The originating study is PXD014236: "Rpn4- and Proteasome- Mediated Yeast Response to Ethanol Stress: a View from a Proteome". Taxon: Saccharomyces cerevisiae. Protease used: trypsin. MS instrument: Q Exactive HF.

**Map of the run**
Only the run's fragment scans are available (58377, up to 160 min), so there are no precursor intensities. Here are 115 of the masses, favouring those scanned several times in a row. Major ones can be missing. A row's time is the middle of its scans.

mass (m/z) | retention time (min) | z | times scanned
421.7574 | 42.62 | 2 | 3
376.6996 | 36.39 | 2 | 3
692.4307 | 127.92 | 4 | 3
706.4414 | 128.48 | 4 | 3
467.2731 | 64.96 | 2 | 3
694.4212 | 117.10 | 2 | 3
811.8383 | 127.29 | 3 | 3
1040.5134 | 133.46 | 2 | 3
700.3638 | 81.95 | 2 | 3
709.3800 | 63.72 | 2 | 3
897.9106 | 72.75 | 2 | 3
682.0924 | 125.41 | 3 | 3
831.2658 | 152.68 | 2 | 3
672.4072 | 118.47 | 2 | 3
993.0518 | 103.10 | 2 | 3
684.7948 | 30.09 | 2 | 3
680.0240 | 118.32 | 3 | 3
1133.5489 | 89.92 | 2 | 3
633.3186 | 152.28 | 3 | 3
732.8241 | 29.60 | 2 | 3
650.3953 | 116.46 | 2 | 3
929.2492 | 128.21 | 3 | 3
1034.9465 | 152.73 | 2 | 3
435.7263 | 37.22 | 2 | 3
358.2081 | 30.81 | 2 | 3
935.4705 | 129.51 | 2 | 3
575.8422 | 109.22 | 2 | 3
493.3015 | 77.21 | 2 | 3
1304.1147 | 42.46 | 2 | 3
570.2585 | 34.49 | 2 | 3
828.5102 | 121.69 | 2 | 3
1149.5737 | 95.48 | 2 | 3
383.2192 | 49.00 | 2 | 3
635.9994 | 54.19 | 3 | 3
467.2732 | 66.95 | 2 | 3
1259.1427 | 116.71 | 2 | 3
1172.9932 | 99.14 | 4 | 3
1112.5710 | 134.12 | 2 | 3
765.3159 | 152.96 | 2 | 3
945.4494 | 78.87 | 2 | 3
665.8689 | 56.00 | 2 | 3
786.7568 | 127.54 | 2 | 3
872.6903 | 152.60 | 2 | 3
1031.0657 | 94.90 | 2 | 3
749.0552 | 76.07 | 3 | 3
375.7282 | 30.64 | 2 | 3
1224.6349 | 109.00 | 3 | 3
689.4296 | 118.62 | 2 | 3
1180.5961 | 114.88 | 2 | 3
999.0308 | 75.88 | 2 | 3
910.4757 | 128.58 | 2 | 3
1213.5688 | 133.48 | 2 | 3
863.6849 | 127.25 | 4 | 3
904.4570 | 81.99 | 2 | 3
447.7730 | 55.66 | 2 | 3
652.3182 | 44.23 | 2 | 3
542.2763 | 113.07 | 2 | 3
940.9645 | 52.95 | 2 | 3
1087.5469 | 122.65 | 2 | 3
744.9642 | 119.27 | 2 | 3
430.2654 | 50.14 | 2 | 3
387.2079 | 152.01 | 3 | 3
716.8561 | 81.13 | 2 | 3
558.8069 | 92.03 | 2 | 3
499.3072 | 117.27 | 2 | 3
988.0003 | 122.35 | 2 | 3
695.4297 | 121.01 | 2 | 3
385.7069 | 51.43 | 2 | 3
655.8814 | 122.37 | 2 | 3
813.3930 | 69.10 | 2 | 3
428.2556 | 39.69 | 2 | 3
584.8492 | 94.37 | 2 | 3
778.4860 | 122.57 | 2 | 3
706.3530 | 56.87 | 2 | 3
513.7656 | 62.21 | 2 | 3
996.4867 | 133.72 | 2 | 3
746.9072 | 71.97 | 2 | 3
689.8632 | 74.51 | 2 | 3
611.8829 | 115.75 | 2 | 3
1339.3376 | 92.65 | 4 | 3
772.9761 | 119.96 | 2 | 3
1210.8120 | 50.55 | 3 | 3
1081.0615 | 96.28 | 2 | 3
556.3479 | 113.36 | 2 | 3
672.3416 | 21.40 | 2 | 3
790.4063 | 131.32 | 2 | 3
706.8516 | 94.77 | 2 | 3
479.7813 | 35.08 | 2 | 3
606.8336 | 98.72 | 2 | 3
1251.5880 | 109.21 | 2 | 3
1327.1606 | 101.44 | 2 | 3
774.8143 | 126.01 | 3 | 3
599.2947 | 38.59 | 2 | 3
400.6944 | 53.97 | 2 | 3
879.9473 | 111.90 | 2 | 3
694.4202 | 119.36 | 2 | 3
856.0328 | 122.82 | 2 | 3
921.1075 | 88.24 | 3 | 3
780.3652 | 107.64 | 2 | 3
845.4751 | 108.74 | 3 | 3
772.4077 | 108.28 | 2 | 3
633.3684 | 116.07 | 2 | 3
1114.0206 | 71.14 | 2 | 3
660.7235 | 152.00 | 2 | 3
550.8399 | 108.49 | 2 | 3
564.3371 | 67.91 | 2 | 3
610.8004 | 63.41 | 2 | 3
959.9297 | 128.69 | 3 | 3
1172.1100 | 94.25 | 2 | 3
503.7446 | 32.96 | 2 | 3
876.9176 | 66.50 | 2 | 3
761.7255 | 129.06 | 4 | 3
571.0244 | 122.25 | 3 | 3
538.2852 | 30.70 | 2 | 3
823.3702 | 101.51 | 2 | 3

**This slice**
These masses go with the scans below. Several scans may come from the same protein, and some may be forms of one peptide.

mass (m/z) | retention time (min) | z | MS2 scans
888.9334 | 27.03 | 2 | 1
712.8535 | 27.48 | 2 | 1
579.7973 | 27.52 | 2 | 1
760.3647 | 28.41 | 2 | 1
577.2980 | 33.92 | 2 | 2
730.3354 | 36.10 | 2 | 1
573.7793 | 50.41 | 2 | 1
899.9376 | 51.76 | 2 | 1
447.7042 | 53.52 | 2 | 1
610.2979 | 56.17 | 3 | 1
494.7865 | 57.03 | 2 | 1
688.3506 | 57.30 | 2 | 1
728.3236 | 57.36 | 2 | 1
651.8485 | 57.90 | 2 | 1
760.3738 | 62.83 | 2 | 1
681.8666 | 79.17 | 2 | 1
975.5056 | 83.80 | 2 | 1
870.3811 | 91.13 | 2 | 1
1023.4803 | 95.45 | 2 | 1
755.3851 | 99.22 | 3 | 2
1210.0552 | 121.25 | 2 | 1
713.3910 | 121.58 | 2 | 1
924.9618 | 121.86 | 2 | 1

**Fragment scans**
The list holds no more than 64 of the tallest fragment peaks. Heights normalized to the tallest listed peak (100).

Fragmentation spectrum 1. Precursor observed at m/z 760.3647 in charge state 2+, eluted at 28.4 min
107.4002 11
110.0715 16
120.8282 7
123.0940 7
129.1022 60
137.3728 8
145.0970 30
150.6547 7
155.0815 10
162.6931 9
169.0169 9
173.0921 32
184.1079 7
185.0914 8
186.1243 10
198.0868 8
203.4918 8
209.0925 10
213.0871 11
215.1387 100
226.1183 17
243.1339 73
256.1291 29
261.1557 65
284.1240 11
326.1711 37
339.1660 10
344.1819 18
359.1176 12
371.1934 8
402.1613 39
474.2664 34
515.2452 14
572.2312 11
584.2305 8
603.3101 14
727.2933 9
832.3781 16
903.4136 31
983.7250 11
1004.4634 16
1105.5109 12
Matched peaks: 261.16 -> y2 +NK, 474.27 -> y4 +NV, 603.31 -> y5 +E, 832.38 -> y7 +ND, 903.41 -> y8 +A, 1004.46 -> y9 +T, 1105.51 -> y10 +T, 243.13 -> b2 +LE, 344.18 -> b3 +T, 129.10 -> y1-H2O, 326.17 -> b3-H2O, 215.14 -> a2, 145.10 -> int. TA-CO, 155.08 -> int. TA-H2O, 173.09 -> int. TA, 359.12 -> int. NDE, 402.16 -> int. TAND
Best match: LETATTANDENVNK (high)
Source protein: Intracellular protein transport protein USO1 (USO1, P25386)

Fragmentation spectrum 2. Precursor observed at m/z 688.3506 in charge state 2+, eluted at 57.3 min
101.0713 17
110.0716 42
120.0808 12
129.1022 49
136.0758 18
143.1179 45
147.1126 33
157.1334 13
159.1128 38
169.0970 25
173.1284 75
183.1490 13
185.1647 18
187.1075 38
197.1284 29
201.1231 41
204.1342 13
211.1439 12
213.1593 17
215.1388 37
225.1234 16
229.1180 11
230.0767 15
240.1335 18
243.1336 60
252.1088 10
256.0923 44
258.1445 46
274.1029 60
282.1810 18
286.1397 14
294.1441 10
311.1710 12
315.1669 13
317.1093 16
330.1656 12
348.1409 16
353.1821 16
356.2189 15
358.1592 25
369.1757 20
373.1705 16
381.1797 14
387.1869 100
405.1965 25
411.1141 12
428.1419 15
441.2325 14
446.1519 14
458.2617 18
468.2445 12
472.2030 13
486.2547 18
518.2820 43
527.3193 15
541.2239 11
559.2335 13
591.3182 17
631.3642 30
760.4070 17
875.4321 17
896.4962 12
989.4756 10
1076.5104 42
Matched peaks: 147.11 -> y1 +K, 405.20 -> y3 +EE, 518.28 -> y4 +L, 631.36 -> y5 +L, 760.41 -> y6 +E, 875.43 -> y7 +D, 989.48 -> y8 +N, 1076.51 -> y9 +S, 187.11 -> b2 +VS, 129.10 -> y1-H2O, 258.14 -> y2-H2O, 387.19 -> y3-H2O, 169.10 -> b2-H2O, 282.18 -> b3-H2O, 159.11 -> a2, 315.17 -> int. LSN, 317.11 -> int. SND, 356.22 -> int. ELL, 358.16 -> int. DEL, 446.15 -> int. SNDE, 472.20 -> int. NDEL
Best match: VSLSNDELLEEK (high)
Source protein: Intracellular protein transport protein USO1 (USO1, P25386)

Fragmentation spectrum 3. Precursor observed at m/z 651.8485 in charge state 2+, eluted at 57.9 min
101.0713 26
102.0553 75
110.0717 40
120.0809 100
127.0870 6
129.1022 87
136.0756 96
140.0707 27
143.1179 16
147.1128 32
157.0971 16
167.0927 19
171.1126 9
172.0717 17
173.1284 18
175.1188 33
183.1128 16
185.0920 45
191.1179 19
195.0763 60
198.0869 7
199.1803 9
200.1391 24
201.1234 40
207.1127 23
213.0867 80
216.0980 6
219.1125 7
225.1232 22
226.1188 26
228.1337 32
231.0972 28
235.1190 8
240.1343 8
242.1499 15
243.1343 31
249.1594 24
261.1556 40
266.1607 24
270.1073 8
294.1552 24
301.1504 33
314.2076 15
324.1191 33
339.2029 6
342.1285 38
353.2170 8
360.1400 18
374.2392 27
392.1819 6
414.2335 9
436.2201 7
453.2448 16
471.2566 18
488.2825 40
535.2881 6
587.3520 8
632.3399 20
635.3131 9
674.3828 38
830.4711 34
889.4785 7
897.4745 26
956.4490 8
Matched peaks: 147.11 -> y1 +K, 261.16 -> y2 +N, 374.24 -> y3 +L, 488.28 -> y4 +N, 587.35 -> y5 +V, 674.38 -> y6 +S, 830.47 -> y8 +GV, 231.10 -> b2 +ET, 360.14 -> b3 +E, 129.10 -> y1-H2O, 471.26 -> y4-NH3, 213.09 -> b2-H2O, 342.13 -> b3-H2O, 102.06 -> a1, 301.15 -> int. SVN, 414.23 -> int. SVNL
Best match: ETELGVSVNLNK (high)
Source protein: Vacuolar protein sorting-associated protein 74 (VPS74, Q06385)

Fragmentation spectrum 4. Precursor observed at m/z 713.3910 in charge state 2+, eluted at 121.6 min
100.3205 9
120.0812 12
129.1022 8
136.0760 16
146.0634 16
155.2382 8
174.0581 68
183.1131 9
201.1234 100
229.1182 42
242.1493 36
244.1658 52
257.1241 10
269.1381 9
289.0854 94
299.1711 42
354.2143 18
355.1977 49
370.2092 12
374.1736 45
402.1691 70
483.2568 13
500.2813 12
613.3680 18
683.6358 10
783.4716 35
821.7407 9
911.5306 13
Matched peaks: 244.17 -> y2 +PK, 500.28 -> y4 +QQ, 613.37 -> y5 +I, 783.47 -> y7 +GL, 911.53 -> y8 +Q, 174.06 -> b1 +[+42.0106]-M, 289.09 -> b2 +D, 402.17 -> b3 +I, 129.10 -> y1-H2O, 354.21 -> y3-H2O, 355.20 -> y3-NH3, 483.26 -> y4-NH3, 146.06 -> a1, 374.17 -> a3, 201.12 -> int. DI-CO, 229.12 -> int. DI, 242.15 -> int. IQ, 257.12 -> int. QQ, 299.17 -> int. IQG, 370.21 -> int. IQQ
Best match: [+42.0106]-MDIIQGLIQQPK (high)
Source protein: Intracellular protein transport protein USO1 (USO1, P25386)

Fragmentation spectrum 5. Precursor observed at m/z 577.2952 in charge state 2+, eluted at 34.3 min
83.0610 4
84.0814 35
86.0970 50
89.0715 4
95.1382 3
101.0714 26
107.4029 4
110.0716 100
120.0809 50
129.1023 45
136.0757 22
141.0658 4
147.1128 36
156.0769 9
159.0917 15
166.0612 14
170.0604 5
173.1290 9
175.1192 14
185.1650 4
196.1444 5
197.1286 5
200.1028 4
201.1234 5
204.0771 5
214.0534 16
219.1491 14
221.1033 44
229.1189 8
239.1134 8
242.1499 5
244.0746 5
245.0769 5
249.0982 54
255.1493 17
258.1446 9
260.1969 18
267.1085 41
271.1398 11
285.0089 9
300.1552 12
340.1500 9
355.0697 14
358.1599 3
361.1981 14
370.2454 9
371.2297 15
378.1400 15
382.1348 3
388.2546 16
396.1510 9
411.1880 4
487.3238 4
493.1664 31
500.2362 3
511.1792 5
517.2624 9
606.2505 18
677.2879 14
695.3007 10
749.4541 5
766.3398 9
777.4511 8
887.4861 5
Matched peaks: 147.11 -> y1 +K, 260.20 -> y2 +L, 388.25 -> y3 +Q, 887.49 -> y8, 267.11 -> b2 +EH, 396.15 -> b3 +E, 511.18 -> b4 +D, 695.30 -> b6 +LA, 766.34 -> b7 +A, 129.10 -> y1-H2O, 370.25 -> y3-H2O, 371.23 -> y3-NH3, 249.10 -> b2-H2O, 378.14 -> b3-H2O, 493.17 -> b4-H2O, 606.25 -> b5-H2O, 677.29 -> b6-H2O, 239.11 -> a2, 200.10 -> int. AQ, 201.12 -> int. DL-CO, 229.12 -> int. DL, 242.15 -> int. QL, 245.08 -> int. ED, 271.14 -> int. AAQ, 300.16 -> int. DLA, 340.15 -> int. EDL-H2O, 358.16 -> int. EDL, 382.13 -> int. HED, 84.08 -> Imm-K-NH3, 86.10 -> Imm-L/I, 101.07 -> Imm-Q, 110.07 -> Imm-H
Best match: EHEDLAAQLK (high)
Source protein: Intracellular protein transport protein USO1 (USO1, P25386)

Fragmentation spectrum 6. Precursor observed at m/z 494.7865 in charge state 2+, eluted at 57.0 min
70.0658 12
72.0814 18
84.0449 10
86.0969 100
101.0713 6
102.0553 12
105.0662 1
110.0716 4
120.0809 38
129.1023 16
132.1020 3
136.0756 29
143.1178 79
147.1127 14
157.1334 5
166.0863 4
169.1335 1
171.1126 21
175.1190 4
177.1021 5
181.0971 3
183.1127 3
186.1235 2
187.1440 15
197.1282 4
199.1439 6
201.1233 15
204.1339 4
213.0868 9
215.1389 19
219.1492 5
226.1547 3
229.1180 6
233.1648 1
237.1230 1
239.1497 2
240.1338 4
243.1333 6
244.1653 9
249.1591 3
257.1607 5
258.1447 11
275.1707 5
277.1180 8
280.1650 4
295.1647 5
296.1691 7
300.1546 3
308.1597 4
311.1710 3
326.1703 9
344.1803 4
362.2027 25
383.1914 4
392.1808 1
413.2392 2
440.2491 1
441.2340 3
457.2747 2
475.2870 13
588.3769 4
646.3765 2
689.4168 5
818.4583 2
Matched peaks: 147.11 -> y1 +K, 275.17 -> y2 +Q, 362.20 -> y3 +S, 475.29 -> y4 +L, 689.42 -> y6 +TI, 818.46 -> y7 +E, 171.11 -> b2 +GL, 300.15 -> b3 +E, 129.10 -> y1-H2O, 257.16 -> y2-H2O, 258.14 -> y2-NH3, 457.27 -> y4-H2O, 383.19 -> b4-H2O, 143.12 -> a2, 183.11 -> int. LS-H2O, 187.14 -> int. TI-CO, 197.13 -> int. TI-H2O, 201.12 -> int. LS, 215.14 -> int. TI, 243.13 -> int. LE, 326.17 -> int. LET-H2O, 344.18 -> int. LET, 84.04 -> Imm-E-H2O, 86.10 -> Imm-L/I, 101.07 -> Imm-Q, 102.06 -> Imm-E
Best match: GLETILSQK (high)
Source protein: Intracellular protein transport protein USO1 (USO1, P25386)

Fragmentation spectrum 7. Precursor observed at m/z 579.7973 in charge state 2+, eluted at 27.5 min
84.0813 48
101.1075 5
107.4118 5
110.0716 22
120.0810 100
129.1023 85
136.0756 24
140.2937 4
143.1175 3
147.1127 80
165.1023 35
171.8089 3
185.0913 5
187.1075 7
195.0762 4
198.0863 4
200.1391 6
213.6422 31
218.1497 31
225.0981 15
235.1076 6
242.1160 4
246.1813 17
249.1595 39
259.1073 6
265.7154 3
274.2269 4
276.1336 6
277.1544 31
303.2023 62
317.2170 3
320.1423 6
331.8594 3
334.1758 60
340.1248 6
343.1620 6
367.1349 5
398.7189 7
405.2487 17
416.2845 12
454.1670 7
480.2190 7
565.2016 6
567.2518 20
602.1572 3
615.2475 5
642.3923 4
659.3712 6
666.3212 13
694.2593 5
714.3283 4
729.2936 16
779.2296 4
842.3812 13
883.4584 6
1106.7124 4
Matched peaks: 147.11 -> y1 +K, 218.15 -> y2 +A, 317.22 -> y3 +V, 659.37 -> y6 +DNL, 398.72 -> y7 2+ +H, 883.46 -> y8 +S, 276.13 -> b2 +FQ, 615.25 -> b5 +SHD, 729.29 -> b6 +N, 842.38 -> b7 +L, 129.10 -> y1-H2O, 200.14 -> y2-H2O, 259.11 -> b2-NH3, 340.12 -> int. SHD, 343.16 -> int. DNL, 367.13 -> int. HDN, 454.17 -> int. SHDN, 480.22 -> int. HDNL, 84.08 -> Imm-K-NH3, 101.11 -> Imm-K, 110.07 -> Imm-H, 120.08 -> Imm-F
Best match: FQSHDNLVAK (high)
Source protein: Intracellular protein transport protein USO1 (USO1, P25386)

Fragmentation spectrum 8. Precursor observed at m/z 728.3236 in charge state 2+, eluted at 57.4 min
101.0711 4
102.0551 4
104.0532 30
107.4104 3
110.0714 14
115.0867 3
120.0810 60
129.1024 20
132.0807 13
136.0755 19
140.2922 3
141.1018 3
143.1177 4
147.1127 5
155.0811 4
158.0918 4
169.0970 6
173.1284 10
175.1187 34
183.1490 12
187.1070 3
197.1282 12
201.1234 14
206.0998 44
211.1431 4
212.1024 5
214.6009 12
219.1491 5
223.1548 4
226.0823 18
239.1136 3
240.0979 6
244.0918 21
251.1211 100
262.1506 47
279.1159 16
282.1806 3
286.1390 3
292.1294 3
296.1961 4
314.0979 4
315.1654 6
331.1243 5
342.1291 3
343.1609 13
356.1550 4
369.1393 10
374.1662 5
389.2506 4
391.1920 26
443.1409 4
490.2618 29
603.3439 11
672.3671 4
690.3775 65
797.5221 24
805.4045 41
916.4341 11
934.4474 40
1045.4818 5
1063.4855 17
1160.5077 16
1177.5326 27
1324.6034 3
Matched peaks: 175.12 -> y1 +R, 262.15 -> y2 +S, 391.19 -> y3 +E, 490.26 -> y4 +V, 603.34 -> y5 +L, 690.38 -> y6 +S, 805.40 -> y7 +D, 934.45 -> y8 +E, 1063.49 -> y9 +E, 1177.53 -> y10 +N, 1324.60 -> y11 +F, 279.12 -> b2 +MF, 158.09 -> y1-NH3, 374.17 -> y3-NH3, 672.37 -> y6-H2O, 916.43 -> y8-H2O, 1045.48 -> y9-H2O, 1160.51 -> y10-NH3, 251.12 -> a2, 173.13 -> int. SL-CO, 201.12 -> int. SL, 226.08 -> int. NE-H2O, 244.09 -> int. NE, 102.06 -> Imm-E, 104.05 -> Imm-M, 120.08 -> Imm-F
Best match: MFNEEDSLVESR (high)
Source protein: Eukaryotic translation initiation factor 3 subunit B (PRT1, P06103)

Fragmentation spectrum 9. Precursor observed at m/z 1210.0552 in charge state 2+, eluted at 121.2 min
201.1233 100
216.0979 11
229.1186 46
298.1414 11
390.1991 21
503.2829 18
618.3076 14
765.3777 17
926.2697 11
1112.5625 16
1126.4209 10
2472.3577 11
Matched peaks: 390.20 -> y3 +NEK, 503.28 -> y4 +L, 618.31 -> y5 +D, 765.38 -> y6 +F, 1112.56 -> y9 +LSF, 229.12 -> b2 +DI, 201.12 -> a2, 216.10 -> int. TN
Best match: DIETNFENDLDLSFFDLNEK selected as M+1 (fairly high)
Source protein: F-actin-capping protein subunit alpha (CAP1, P28495)

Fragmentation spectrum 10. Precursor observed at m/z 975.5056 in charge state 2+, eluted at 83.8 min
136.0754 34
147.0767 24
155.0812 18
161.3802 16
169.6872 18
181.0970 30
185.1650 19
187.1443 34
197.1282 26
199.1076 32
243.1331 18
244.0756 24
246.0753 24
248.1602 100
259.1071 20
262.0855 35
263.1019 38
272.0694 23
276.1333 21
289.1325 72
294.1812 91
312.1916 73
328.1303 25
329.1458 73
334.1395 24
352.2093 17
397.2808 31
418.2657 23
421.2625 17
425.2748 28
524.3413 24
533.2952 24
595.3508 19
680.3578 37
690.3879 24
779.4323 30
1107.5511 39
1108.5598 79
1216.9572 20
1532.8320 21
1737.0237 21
Matched peaks: 248.16 -> y2 +TK, 418.27 -> y4 +AV, 533.30 -> y5 +D, 680.36 -> y6 +F, 779.43 -> y7 +V, 1107.55 -> y10 +VND, 272.07 -> b2-H2O, 262.09 -> a2, 294.18 -> int. PTL-H2O, 312.19 -> int. PTL, 329.15 -> int. VND, 334.14 -> int. FDA, 425.27 -> int. PTLI, 524.34 -> int. PTLIV, 1108.56 -> y10 isotope
Best match: EC[+57.0215]KPTLIVNDVFDAVTK selected as M+1 (fairly high) / EC[+57.0215]KPTLIVN[+0.9840]DVFDAVTK (very low)
The 1 Da shift has two readings: isotope or deamidation.
Source protein: Mitochondrial hydrolase YKR070W (YKR070W, P36151)

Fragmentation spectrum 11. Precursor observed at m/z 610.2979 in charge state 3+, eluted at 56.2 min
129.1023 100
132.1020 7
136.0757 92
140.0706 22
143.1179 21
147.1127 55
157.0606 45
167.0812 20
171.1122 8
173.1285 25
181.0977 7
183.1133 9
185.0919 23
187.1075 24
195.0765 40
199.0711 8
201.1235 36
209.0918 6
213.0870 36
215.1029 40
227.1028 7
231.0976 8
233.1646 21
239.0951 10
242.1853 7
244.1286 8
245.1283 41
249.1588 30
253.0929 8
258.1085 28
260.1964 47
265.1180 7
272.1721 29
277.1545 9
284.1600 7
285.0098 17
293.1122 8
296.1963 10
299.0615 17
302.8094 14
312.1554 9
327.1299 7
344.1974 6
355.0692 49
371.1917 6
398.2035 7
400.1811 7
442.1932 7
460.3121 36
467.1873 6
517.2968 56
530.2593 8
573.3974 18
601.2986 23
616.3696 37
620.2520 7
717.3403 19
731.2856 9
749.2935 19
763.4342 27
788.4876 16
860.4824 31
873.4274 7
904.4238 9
Matched peaks: 147.11 -> y1 +K, 260.20 -> y2 +L, 460.31 -> y4 +SL, 573.40 -> y5 +I, 788.49 -> y7 +SQ, 620.25 -> b6, 749.29 -> b7 +E, 129.10 -> y1-H2O, 242.19 -> y2-H2O, 731.29 -> b7-H2O, 136.08 -> Imm-Y
Best match: SDSSKDEYESQISLLK (fairly high)
Source protein: Intracellular protein transport protein USO1 (USO1, P25386)

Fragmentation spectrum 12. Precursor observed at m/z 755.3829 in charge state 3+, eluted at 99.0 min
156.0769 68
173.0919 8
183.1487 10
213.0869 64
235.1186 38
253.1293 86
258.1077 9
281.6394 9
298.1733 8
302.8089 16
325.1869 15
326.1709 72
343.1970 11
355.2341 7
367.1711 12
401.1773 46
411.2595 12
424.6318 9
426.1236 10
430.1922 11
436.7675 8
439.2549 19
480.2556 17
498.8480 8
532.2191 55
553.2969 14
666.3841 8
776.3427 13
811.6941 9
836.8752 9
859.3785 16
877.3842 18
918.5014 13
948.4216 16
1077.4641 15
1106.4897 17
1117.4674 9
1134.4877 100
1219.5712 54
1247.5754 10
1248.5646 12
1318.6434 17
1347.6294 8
Matched peaks: 156.08 -> y1 +H, 253.13 -> y2 +P, 367.17 -> y3 +N, 480.26 -> y4 +I, 918.50 -> y8, 401.18 -> b3 +RED, 532.22 -> b4 +M, 776.34 -> b6 +PF, 877.38 -> b7 +T, 948.42 -> b8 +A, 1077.46 -> b9 +E, 1134.49 -> b10 +G, 1247.58 -> b11 +I, 235.12 -> y2-H2O, 859.38 -> b7-H2O, 430.19 -> b7-H2O 2+, 1117.47 -> b10-NH3, 1106.49 -> a10, 1219.57 -> a11, 173.09 -> int. TA, 213.09 -> int. PD, 258.11 -> int. AEG, 325.19 -> int. INP, 326.17 -> int. PDL, 439.25 -> int. PDLI, 666.38 -> int. PDLIIN
Best match: REDMPFTAEGIVPDLIINPH (high)
Source protein: DNA-directed RNA polymerase II subunit RPB2 (RPB2, P08518)

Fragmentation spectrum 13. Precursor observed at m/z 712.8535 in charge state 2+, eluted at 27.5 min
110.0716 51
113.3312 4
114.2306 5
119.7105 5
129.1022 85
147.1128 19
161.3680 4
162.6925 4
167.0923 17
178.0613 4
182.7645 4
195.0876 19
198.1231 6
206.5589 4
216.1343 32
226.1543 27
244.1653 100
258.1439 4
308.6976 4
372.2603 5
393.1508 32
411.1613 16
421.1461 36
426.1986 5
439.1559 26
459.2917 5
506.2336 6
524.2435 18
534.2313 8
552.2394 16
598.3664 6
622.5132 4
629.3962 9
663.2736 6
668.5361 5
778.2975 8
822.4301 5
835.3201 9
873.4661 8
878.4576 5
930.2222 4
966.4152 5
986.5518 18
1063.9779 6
Matched peaks: 147.11 -> y1 +K, 244.17 -> y2 +P, 372.26 -> y3 +K, 459.29 -> y4 +S, 629.40 -> y6 +GL, 873.47 -> y8 +ED, 986.55 -> y9 +L, 439.16 -> b4, 552.24 -> b5 +L, 966.42 -> b9, 129.10 -> y1-H2O, 226.15 -> y2-H2O, 421.15 -> b4-H2O, 534.23 -> b5-H2O, 663.27 -> b6-H2O, 778.30 -> b7-H2O, 835.32 -> b8-H2O, 411.16 -> a4, 524.24 -> a5, 167.09 -> int. GH-CO, 195.09 -> int. GH, 198.12 -> int. SK-H2O, 216.13 -> int. SK, 258.14 -> int. GLS, 110.07 -> Imm-H
Best match: EDGHLEDGLSKPK (high)
Source protein: Tubulin alpha-3 chain (TUB3, P09734)

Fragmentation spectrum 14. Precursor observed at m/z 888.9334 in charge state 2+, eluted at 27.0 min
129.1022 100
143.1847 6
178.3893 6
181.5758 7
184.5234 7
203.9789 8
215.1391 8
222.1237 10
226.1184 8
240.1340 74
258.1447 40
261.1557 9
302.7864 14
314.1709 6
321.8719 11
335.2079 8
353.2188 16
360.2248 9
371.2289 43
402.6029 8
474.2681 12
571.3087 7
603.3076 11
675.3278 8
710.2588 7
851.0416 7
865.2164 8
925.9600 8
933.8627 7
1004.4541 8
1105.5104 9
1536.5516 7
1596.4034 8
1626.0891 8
Compared with scan 1, this peptide measures about 257.14 Da heavier. The peaks in common include that scan's y2, y4, y5, y9 and y10.
Matched peaks: 261.16 -> y2 +NK, 360.22 -> y3 +V, 474.27 -> y4 +N, 603.31 -> y5 +E, 1004.45 -> y9, 1105.51 -> y10 +T, 258.14 -> b2 +EK, 371.23 -> b3 +L, 129.10 -> y1-H2O, 240.13 -> b2-H2O, 353.22 -> b3-H2O
Best match: EKLETATTANDENVNK (high)
Source protein: Intracellular protein transport protein USO1 (USO1, P25386)

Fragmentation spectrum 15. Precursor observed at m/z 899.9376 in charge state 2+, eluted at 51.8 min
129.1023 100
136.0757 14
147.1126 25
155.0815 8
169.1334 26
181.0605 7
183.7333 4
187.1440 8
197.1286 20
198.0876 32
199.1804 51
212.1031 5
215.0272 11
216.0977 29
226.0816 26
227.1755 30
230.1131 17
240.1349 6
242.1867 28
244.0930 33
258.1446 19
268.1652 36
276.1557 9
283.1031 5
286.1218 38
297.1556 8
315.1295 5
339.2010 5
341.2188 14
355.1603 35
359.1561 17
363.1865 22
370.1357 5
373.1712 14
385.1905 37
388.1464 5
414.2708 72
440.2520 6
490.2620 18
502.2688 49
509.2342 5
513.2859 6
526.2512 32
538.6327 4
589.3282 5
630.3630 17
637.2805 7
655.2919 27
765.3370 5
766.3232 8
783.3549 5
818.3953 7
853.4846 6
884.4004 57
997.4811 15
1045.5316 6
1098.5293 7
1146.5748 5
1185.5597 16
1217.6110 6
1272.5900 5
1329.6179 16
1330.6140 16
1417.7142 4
Matched peaks: 147.11 -> y1 +K, 276.16 -> y2 +E, 363.19 -> y3 +S, 526.25 -> y4 +Y, 655.29 -> y5 +E, 783.35 -> y6 +Q, 884.40 -> y7 +T, 997.48 -> y8 +I, 1098.53 -> y9 +T, 1185.56 -> y10 +S, 1272.59 -> y11 +S, 1329.62 -> y12 +G, 227.18 -> b2 +LL, 341.22 -> b3 +N, 129.10 -> y1-H2O, 258.14 -> y2-H2O, 637.28 -> y5-H2O, 765.34 -> y6-H2O, 766.32 -> y6-NH3, 199.18 -> a2, 359.16 -> int. TQE, 388.15 -> int. NEGS, 136.08 -> Imm-Y, 1330.61 -> y12 isotope
Best match: LLNEGSSTITQEYSEK (high)
Source protein: Intracellular protein transport protein USO1 (USO1, P25386)

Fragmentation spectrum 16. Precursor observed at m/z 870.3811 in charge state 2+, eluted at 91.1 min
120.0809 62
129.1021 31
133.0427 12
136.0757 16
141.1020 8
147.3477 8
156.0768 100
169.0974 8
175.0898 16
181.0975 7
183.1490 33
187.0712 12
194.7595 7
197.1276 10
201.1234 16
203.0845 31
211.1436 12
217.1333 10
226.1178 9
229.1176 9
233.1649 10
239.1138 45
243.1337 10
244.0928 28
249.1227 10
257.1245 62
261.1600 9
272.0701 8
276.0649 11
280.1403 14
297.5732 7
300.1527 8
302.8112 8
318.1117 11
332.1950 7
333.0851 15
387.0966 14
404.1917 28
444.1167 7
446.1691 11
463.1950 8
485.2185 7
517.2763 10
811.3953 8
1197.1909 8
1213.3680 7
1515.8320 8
Matched peaks: 156.08 -> y1 +H, 257.12 -> y2 +T, 404.19 -> y3 +F, 517.28 -> y4 +L, 203.08 -> b2 +MA, 318.11 -> b3 +D, 446.17 -> b4 +Q, 239.11 -> y2-H2O, 175.09 -> a2, 187.07 -> int. AD, 233.16 -> int. FL-CO, 244.09 -> int. DQ, 249.12 -> int. FT, 261.16 -> int. FL, 276.06 -> int. C[+57.0215]D, 333.09 -> int. C[+57.0215]DG, 120.08 -> Imm-F, 133.04 -> Imm-C(cam)
Best match: MADQC[+57.0215]DGLQGFLFTH (high)
Source protein: Tubulin alpha-3 chain (TUB3, P09734)

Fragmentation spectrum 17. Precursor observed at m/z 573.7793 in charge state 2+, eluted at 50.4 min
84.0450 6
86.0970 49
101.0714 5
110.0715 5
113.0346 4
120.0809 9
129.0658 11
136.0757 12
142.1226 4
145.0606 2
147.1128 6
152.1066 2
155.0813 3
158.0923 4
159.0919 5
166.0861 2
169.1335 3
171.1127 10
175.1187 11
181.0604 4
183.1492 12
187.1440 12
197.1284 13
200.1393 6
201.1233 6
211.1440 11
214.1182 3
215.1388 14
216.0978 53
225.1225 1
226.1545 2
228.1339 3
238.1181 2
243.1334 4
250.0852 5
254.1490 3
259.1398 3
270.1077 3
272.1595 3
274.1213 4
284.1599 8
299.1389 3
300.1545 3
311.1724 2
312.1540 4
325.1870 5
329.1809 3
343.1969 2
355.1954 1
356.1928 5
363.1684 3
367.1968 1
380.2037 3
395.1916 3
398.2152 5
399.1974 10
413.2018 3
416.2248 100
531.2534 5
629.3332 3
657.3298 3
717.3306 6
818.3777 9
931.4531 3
Matched peaks: 175.12 -> y1 +R, 416.22 -> y4 +PSG, 531.25 -> y5 +D, 717.33 -> y6 +W, 818.38 -> y7 +T, 216.10 -> b2 +TN, 329.18 -> b3 +I, 158.09 -> y1-NH3, 398.22 -> y4-H2O, 399.20 -> y4-NH3, 311.17 -> b3-H2O, 312.15 -> b3-NH3, 413.20 -> b4-NH3, 145.06 -> int. SG, 187.14 -> int. IT-CO, 197.13 -> int. IT-H2O, 200.14 -> int. NI-CO, 215.14 -> int. IT, 228.13 -> int. NI, 86.10 -> Imm-L/I, 159.09 -> Imm-W
Best match: TNITWDPSGR (high)
Source protein: Eukaryotic translation initiation factor 3 subunit B (PRT1, P06103)

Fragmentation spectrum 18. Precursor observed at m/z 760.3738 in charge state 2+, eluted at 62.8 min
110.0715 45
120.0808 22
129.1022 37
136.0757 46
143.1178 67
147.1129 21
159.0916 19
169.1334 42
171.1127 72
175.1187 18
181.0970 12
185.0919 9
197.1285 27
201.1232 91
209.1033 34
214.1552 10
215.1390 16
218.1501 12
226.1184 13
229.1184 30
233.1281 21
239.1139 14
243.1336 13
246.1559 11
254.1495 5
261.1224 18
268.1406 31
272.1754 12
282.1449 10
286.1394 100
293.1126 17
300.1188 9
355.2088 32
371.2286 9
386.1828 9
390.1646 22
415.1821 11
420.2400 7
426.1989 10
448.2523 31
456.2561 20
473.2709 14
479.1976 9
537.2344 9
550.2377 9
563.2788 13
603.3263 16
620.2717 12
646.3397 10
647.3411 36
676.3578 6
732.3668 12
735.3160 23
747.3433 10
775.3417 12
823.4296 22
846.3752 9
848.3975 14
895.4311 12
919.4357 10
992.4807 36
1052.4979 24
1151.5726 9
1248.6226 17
Matched peaks: 147.11 -> y1 +K, 218.15 -> y2 +A, 355.21 -> y3 +H, 456.26 -> y4 +T, 603.33 -> y5 +F, 732.37 -> y6 +E, 895.43 -> y7 +Y, 992.48 -> y8 +P, 171.11 -> b2 +GL, 286.14 -> b3 +D, 129.10 -> y1-H2O, 201.12 -> y2-NH3, 143.12 -> a2, 209.10 -> int. HA, 215.14 -> int. IE-CO, 229.12 -> int. LD, 233.13 -> int. PY-CO, 239.11 -> int. TH, 243.13 -> int. IE, 261.12 -> int. PY, 293.11 -> int. YE, 386.18 -> int. FTH, 390.16 -> int. EPY, 537.23 -> int. PYEF, 775.34 -> int. PYEFTH, 110.07 -> Imm-H, 120.08 -> Imm-F, 136.08 -> Imm-Y
Best match: GLDIEPYEFTHAK (high)
Source protein: F-actin-capping protein subunit alpha (CAP1, P28495)

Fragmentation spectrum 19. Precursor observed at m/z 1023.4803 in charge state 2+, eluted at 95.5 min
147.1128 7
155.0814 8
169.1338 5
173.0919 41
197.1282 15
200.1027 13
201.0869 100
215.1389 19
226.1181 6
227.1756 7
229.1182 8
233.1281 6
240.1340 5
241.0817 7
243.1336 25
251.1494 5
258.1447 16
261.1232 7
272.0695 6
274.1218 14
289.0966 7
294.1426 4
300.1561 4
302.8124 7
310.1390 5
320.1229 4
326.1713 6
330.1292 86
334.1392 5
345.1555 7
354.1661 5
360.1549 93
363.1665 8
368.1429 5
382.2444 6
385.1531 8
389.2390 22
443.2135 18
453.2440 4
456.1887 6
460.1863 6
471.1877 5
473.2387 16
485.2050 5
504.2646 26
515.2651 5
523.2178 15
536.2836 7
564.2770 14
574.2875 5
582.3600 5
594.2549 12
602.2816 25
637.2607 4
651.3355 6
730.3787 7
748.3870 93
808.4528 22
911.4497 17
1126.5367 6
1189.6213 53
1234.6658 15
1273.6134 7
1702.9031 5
Matched peaks: 147.11 -> y1 +K, 389.24 -> y3 +LE, 504.26 -> y4 +D, 651.34 -> y5 +F, 748.39 -> y6 +P, 911.45 -> y7 +Y, 1126.54 -> y9 +SQ, 1273.61 -> y10 +F, 201.09 -> b2 +AE, 330.13 -> b3 +E, 443.21 -> b4 +I, 258.14 -> y2-H2O, 730.38 -> y6-H2O, 173.09 -> a2, 200.10 -> int. AQ, 215.14 -> int. EI-CO, 229.12 -> int. DL, 233.13 -> int. YP-CO, 243.13 -> int. EI, 261.12 -> int. YP, 345.16 -> int. QFS-H2O, 360.15 -> int. PFD, 363.17 -> int. QFS, 473.24 -> int. PFDL, 523.22 -> int. YPFD, 602.28 -> int. PFDLE
Best match: AEEIMAQFSQYPFDLEK (high)
Source protein: Vacuolar protein sorting-associated protein 74 (VPS74, Q06385)

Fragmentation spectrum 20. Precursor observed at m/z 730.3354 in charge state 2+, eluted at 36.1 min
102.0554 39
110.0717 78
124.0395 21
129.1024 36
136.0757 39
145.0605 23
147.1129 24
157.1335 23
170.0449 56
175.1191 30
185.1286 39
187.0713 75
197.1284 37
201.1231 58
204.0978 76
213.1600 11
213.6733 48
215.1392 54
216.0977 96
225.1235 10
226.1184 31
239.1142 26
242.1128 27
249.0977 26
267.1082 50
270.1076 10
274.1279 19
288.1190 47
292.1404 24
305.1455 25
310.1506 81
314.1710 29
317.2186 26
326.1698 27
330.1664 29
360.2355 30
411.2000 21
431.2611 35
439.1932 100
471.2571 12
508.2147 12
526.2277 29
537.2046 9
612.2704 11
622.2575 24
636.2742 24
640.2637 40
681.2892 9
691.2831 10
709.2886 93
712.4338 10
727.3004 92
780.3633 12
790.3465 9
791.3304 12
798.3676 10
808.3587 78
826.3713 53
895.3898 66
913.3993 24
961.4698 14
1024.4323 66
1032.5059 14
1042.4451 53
Matched peaks: 204.10 -> y2 +NA, 305.15 -> y3 +T, 310.15 -> b3 +ATH, 439.19 -> b4 +E, 526.23 -> b5 +S, 640.26 -> b6 +N, 727.30 -> b7 +S, 826.37 -> b8 +V, 913.40 -> b9 +S, 1042.45 -> b10 +E, 187.07 -> y2-NH3, 288.12 -> y3-NH3, 292.14 -> b3-H2O, 508.21 -> b5-H2O, 622.26 -> b6-H2O, 709.29 -> b7-H2O, 808.36 -> b8-H2O, 895.39 -> b9-H2O, 1024.43 -> b10-H2O, 411.20 -> a4, 612.27 -> a6, 197.13 -> int. IT-H2O, 215.14 -> int. IT, 216.10 -> int. TN, 239.11 -> int. TH, 249.10 -> int. HE-H2O, 267.11 -> int. HE, 330.17 -> int. SEI, 102.06 -> Imm-E, 110.07 -> Imm-H
Best match: ATHESNSVSEITNA (high)
Source protein: Tubulin alpha-3 chain (TUB3, P09734)

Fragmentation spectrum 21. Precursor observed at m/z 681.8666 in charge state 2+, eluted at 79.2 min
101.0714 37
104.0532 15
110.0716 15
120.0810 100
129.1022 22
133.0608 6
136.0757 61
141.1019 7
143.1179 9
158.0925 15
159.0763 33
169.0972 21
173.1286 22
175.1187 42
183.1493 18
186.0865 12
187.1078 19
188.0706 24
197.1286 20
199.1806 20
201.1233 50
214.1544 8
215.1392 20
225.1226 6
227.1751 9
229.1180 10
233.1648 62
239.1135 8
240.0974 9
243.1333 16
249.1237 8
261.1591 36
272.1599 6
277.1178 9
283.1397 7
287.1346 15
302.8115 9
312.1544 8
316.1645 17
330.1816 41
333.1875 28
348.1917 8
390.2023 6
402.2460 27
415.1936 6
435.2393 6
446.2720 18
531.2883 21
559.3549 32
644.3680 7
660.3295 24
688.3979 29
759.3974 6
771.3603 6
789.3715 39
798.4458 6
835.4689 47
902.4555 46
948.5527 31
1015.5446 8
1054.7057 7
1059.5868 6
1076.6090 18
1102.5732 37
Matched peaks: 175.12 -> y1 +R, 402.25 -> y4 +GGL, 531.29 -> y5 +E, 660.33 -> y6 +E, 789.37 -> y7 +E, 902.46 -> y8 +I, 1015.54 -> y9 +I, 1102.57 -> y10 +S, 261.16 -> b2 +LF, 348.19 -> b3 +S, 158.09 -> y1-NH3, 771.36 -> y7-H2O, 330.18 -> b3-H2O, 233.16 -> a2, 120.08 -> Imm-F
Best match: LFSIIEEEGGLR (high)
Source protein: Intracellular protein transport protein USO1 (USO1, P25386)

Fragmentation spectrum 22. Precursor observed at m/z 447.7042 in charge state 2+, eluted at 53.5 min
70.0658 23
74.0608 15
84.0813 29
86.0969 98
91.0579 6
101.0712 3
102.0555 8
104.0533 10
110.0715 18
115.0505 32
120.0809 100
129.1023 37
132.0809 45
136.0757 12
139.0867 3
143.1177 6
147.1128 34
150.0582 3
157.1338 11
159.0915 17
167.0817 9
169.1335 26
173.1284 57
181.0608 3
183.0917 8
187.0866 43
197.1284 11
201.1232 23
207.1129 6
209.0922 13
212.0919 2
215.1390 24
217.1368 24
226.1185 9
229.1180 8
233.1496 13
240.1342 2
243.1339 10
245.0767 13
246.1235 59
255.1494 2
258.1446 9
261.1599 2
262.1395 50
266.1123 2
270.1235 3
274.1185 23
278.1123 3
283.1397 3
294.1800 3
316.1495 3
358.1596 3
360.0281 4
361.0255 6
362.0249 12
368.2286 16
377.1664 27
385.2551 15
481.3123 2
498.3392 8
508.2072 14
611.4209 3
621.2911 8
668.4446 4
Matched peaks: 147.11 -> y1 +K, 262.14 -> y2 +D, 377.17 -> y3 +D, 508.21 -> y4 +M, 621.29 -> y5 +L, 274.12 -> b2 +SW, 129.10 -> y1-H2O, 246.12 -> a2, 84.08 -> Imm-K-NH3, 86.10 -> Imm-L/I, 104.05 -> Imm-M, 159.09 -> Imm-W
Best match: SWLMDDK (high)
Source protein: Eukaryotic translation initiation factor 3 subunit B (PRT1, P06103)

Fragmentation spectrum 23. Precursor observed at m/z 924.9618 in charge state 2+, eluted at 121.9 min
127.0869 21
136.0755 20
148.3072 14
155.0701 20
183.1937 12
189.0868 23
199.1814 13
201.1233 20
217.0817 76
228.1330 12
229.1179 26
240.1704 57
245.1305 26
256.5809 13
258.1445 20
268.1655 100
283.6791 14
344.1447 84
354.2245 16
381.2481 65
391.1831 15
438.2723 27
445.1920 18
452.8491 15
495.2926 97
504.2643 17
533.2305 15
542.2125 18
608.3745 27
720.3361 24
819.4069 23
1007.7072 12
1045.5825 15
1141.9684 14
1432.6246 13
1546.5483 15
Matched peaks: 391.18 -> y3 +DEK, 504.26 -> y4 +L, 720.34 -> y6 +TD, 819.41 -> y7 +V, 1045.58 -> y9 +LL, 217.08 -> b2 +SE, 445.19 -> b4 +ID, 258.14 -> y2-H2O, 542.21 -> b5-H2O, 189.09 -> a2, 344.14 -> int. IDD
Best match: SEIDDLMLLVTDLDEK (fairly high)
Source protein: Intracellular protein transport protein USO1 (USO1, P25386)

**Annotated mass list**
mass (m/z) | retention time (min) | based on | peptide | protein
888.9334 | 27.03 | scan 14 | EKLETATTANDENVNK | USO1
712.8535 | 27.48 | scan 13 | EDGHLEDGLSKPK | TUB3
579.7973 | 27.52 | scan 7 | FQSHDNLVAK | USO1
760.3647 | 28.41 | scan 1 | LETATTANDENVNK | USO1
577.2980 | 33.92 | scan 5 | EHEDLAAQLK | USO1
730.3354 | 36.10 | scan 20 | ATHESNSVSEITNA | TUB3
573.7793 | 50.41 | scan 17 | TNITWDPSGR | PRT1
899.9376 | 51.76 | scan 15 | LLNEGSSTITQEYSEK | USO1
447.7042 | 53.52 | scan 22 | SWLMDDK | PRT1
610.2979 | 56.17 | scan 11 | SDSSKDEYESQISLLK | USO1
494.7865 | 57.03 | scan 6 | GLETILSQK | USO1
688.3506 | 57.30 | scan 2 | VSLSNDELLEEK | USO1
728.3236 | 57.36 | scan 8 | MFNEEDSLVESR | PRT1
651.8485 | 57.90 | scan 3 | ETELGVSVNLNK | VPS74
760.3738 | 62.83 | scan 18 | GLDIEPYEFTHAK | CAP1
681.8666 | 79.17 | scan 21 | LFSIIEEEGGLR | USO1
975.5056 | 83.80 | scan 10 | EC[+57.0215]KPTLIVNDVFDAVTK selected as M+1 | YKR070W
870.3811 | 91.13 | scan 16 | MADQC[+57.0215]DGLQGFLFTH | TUB3
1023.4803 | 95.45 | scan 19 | AEEIMAQFSQYPFDLEK | VPS74
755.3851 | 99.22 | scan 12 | REDMPFTAEGIVPDLIINPH | RPB2
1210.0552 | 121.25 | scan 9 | DIETNFENDLDLSFFDLNEK selected as M+1 | CAP1
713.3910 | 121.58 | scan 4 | [+42.0106]-MDIIQGLIQQPK | USO1
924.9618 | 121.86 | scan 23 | SEIDDLMLLVTDLDEK | USO1

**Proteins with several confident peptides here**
- Scans 1, 2, 4, 5, 6, 7, 11, 14, 15, 21 and 23: 11 peptides of Intracellular protein transport protein USO1 (USO1, P25386). These scans cover residues 1-12, 232-243, 847-855, 950-959, 1045-1076, 1153-1162, 1371-1386, 1418-1429 and 1739-1754 of its 1790 residues.
- Scans 3 and 19: 2 peptides of Vacuolar protein sorting-associated protein 74 (VPS74, Q06385). These scans cover residues 284-312 of its 345 residues.
- Scans 8, 17 and 22: 3 peptides of Eukaryotic translation initiation factor 3 subunit B (PRT1, P06103). These scans cover residues 191-197, 217-228 and 611-620 of its 763 residues.
- Scans 9 and 18: 2 peptides of F-actin-capping protein subunit alpha (CAP1, P28495). These scans cover residues 93-105 and 214-233 of its 268 residues.
- Scans 13, 16 and 20: 3 peptides of Tubulin alpha-3 chain (TUB3, P09734). These scans cover residues 32-44, 126-140 and 282-295 of its 445 residues.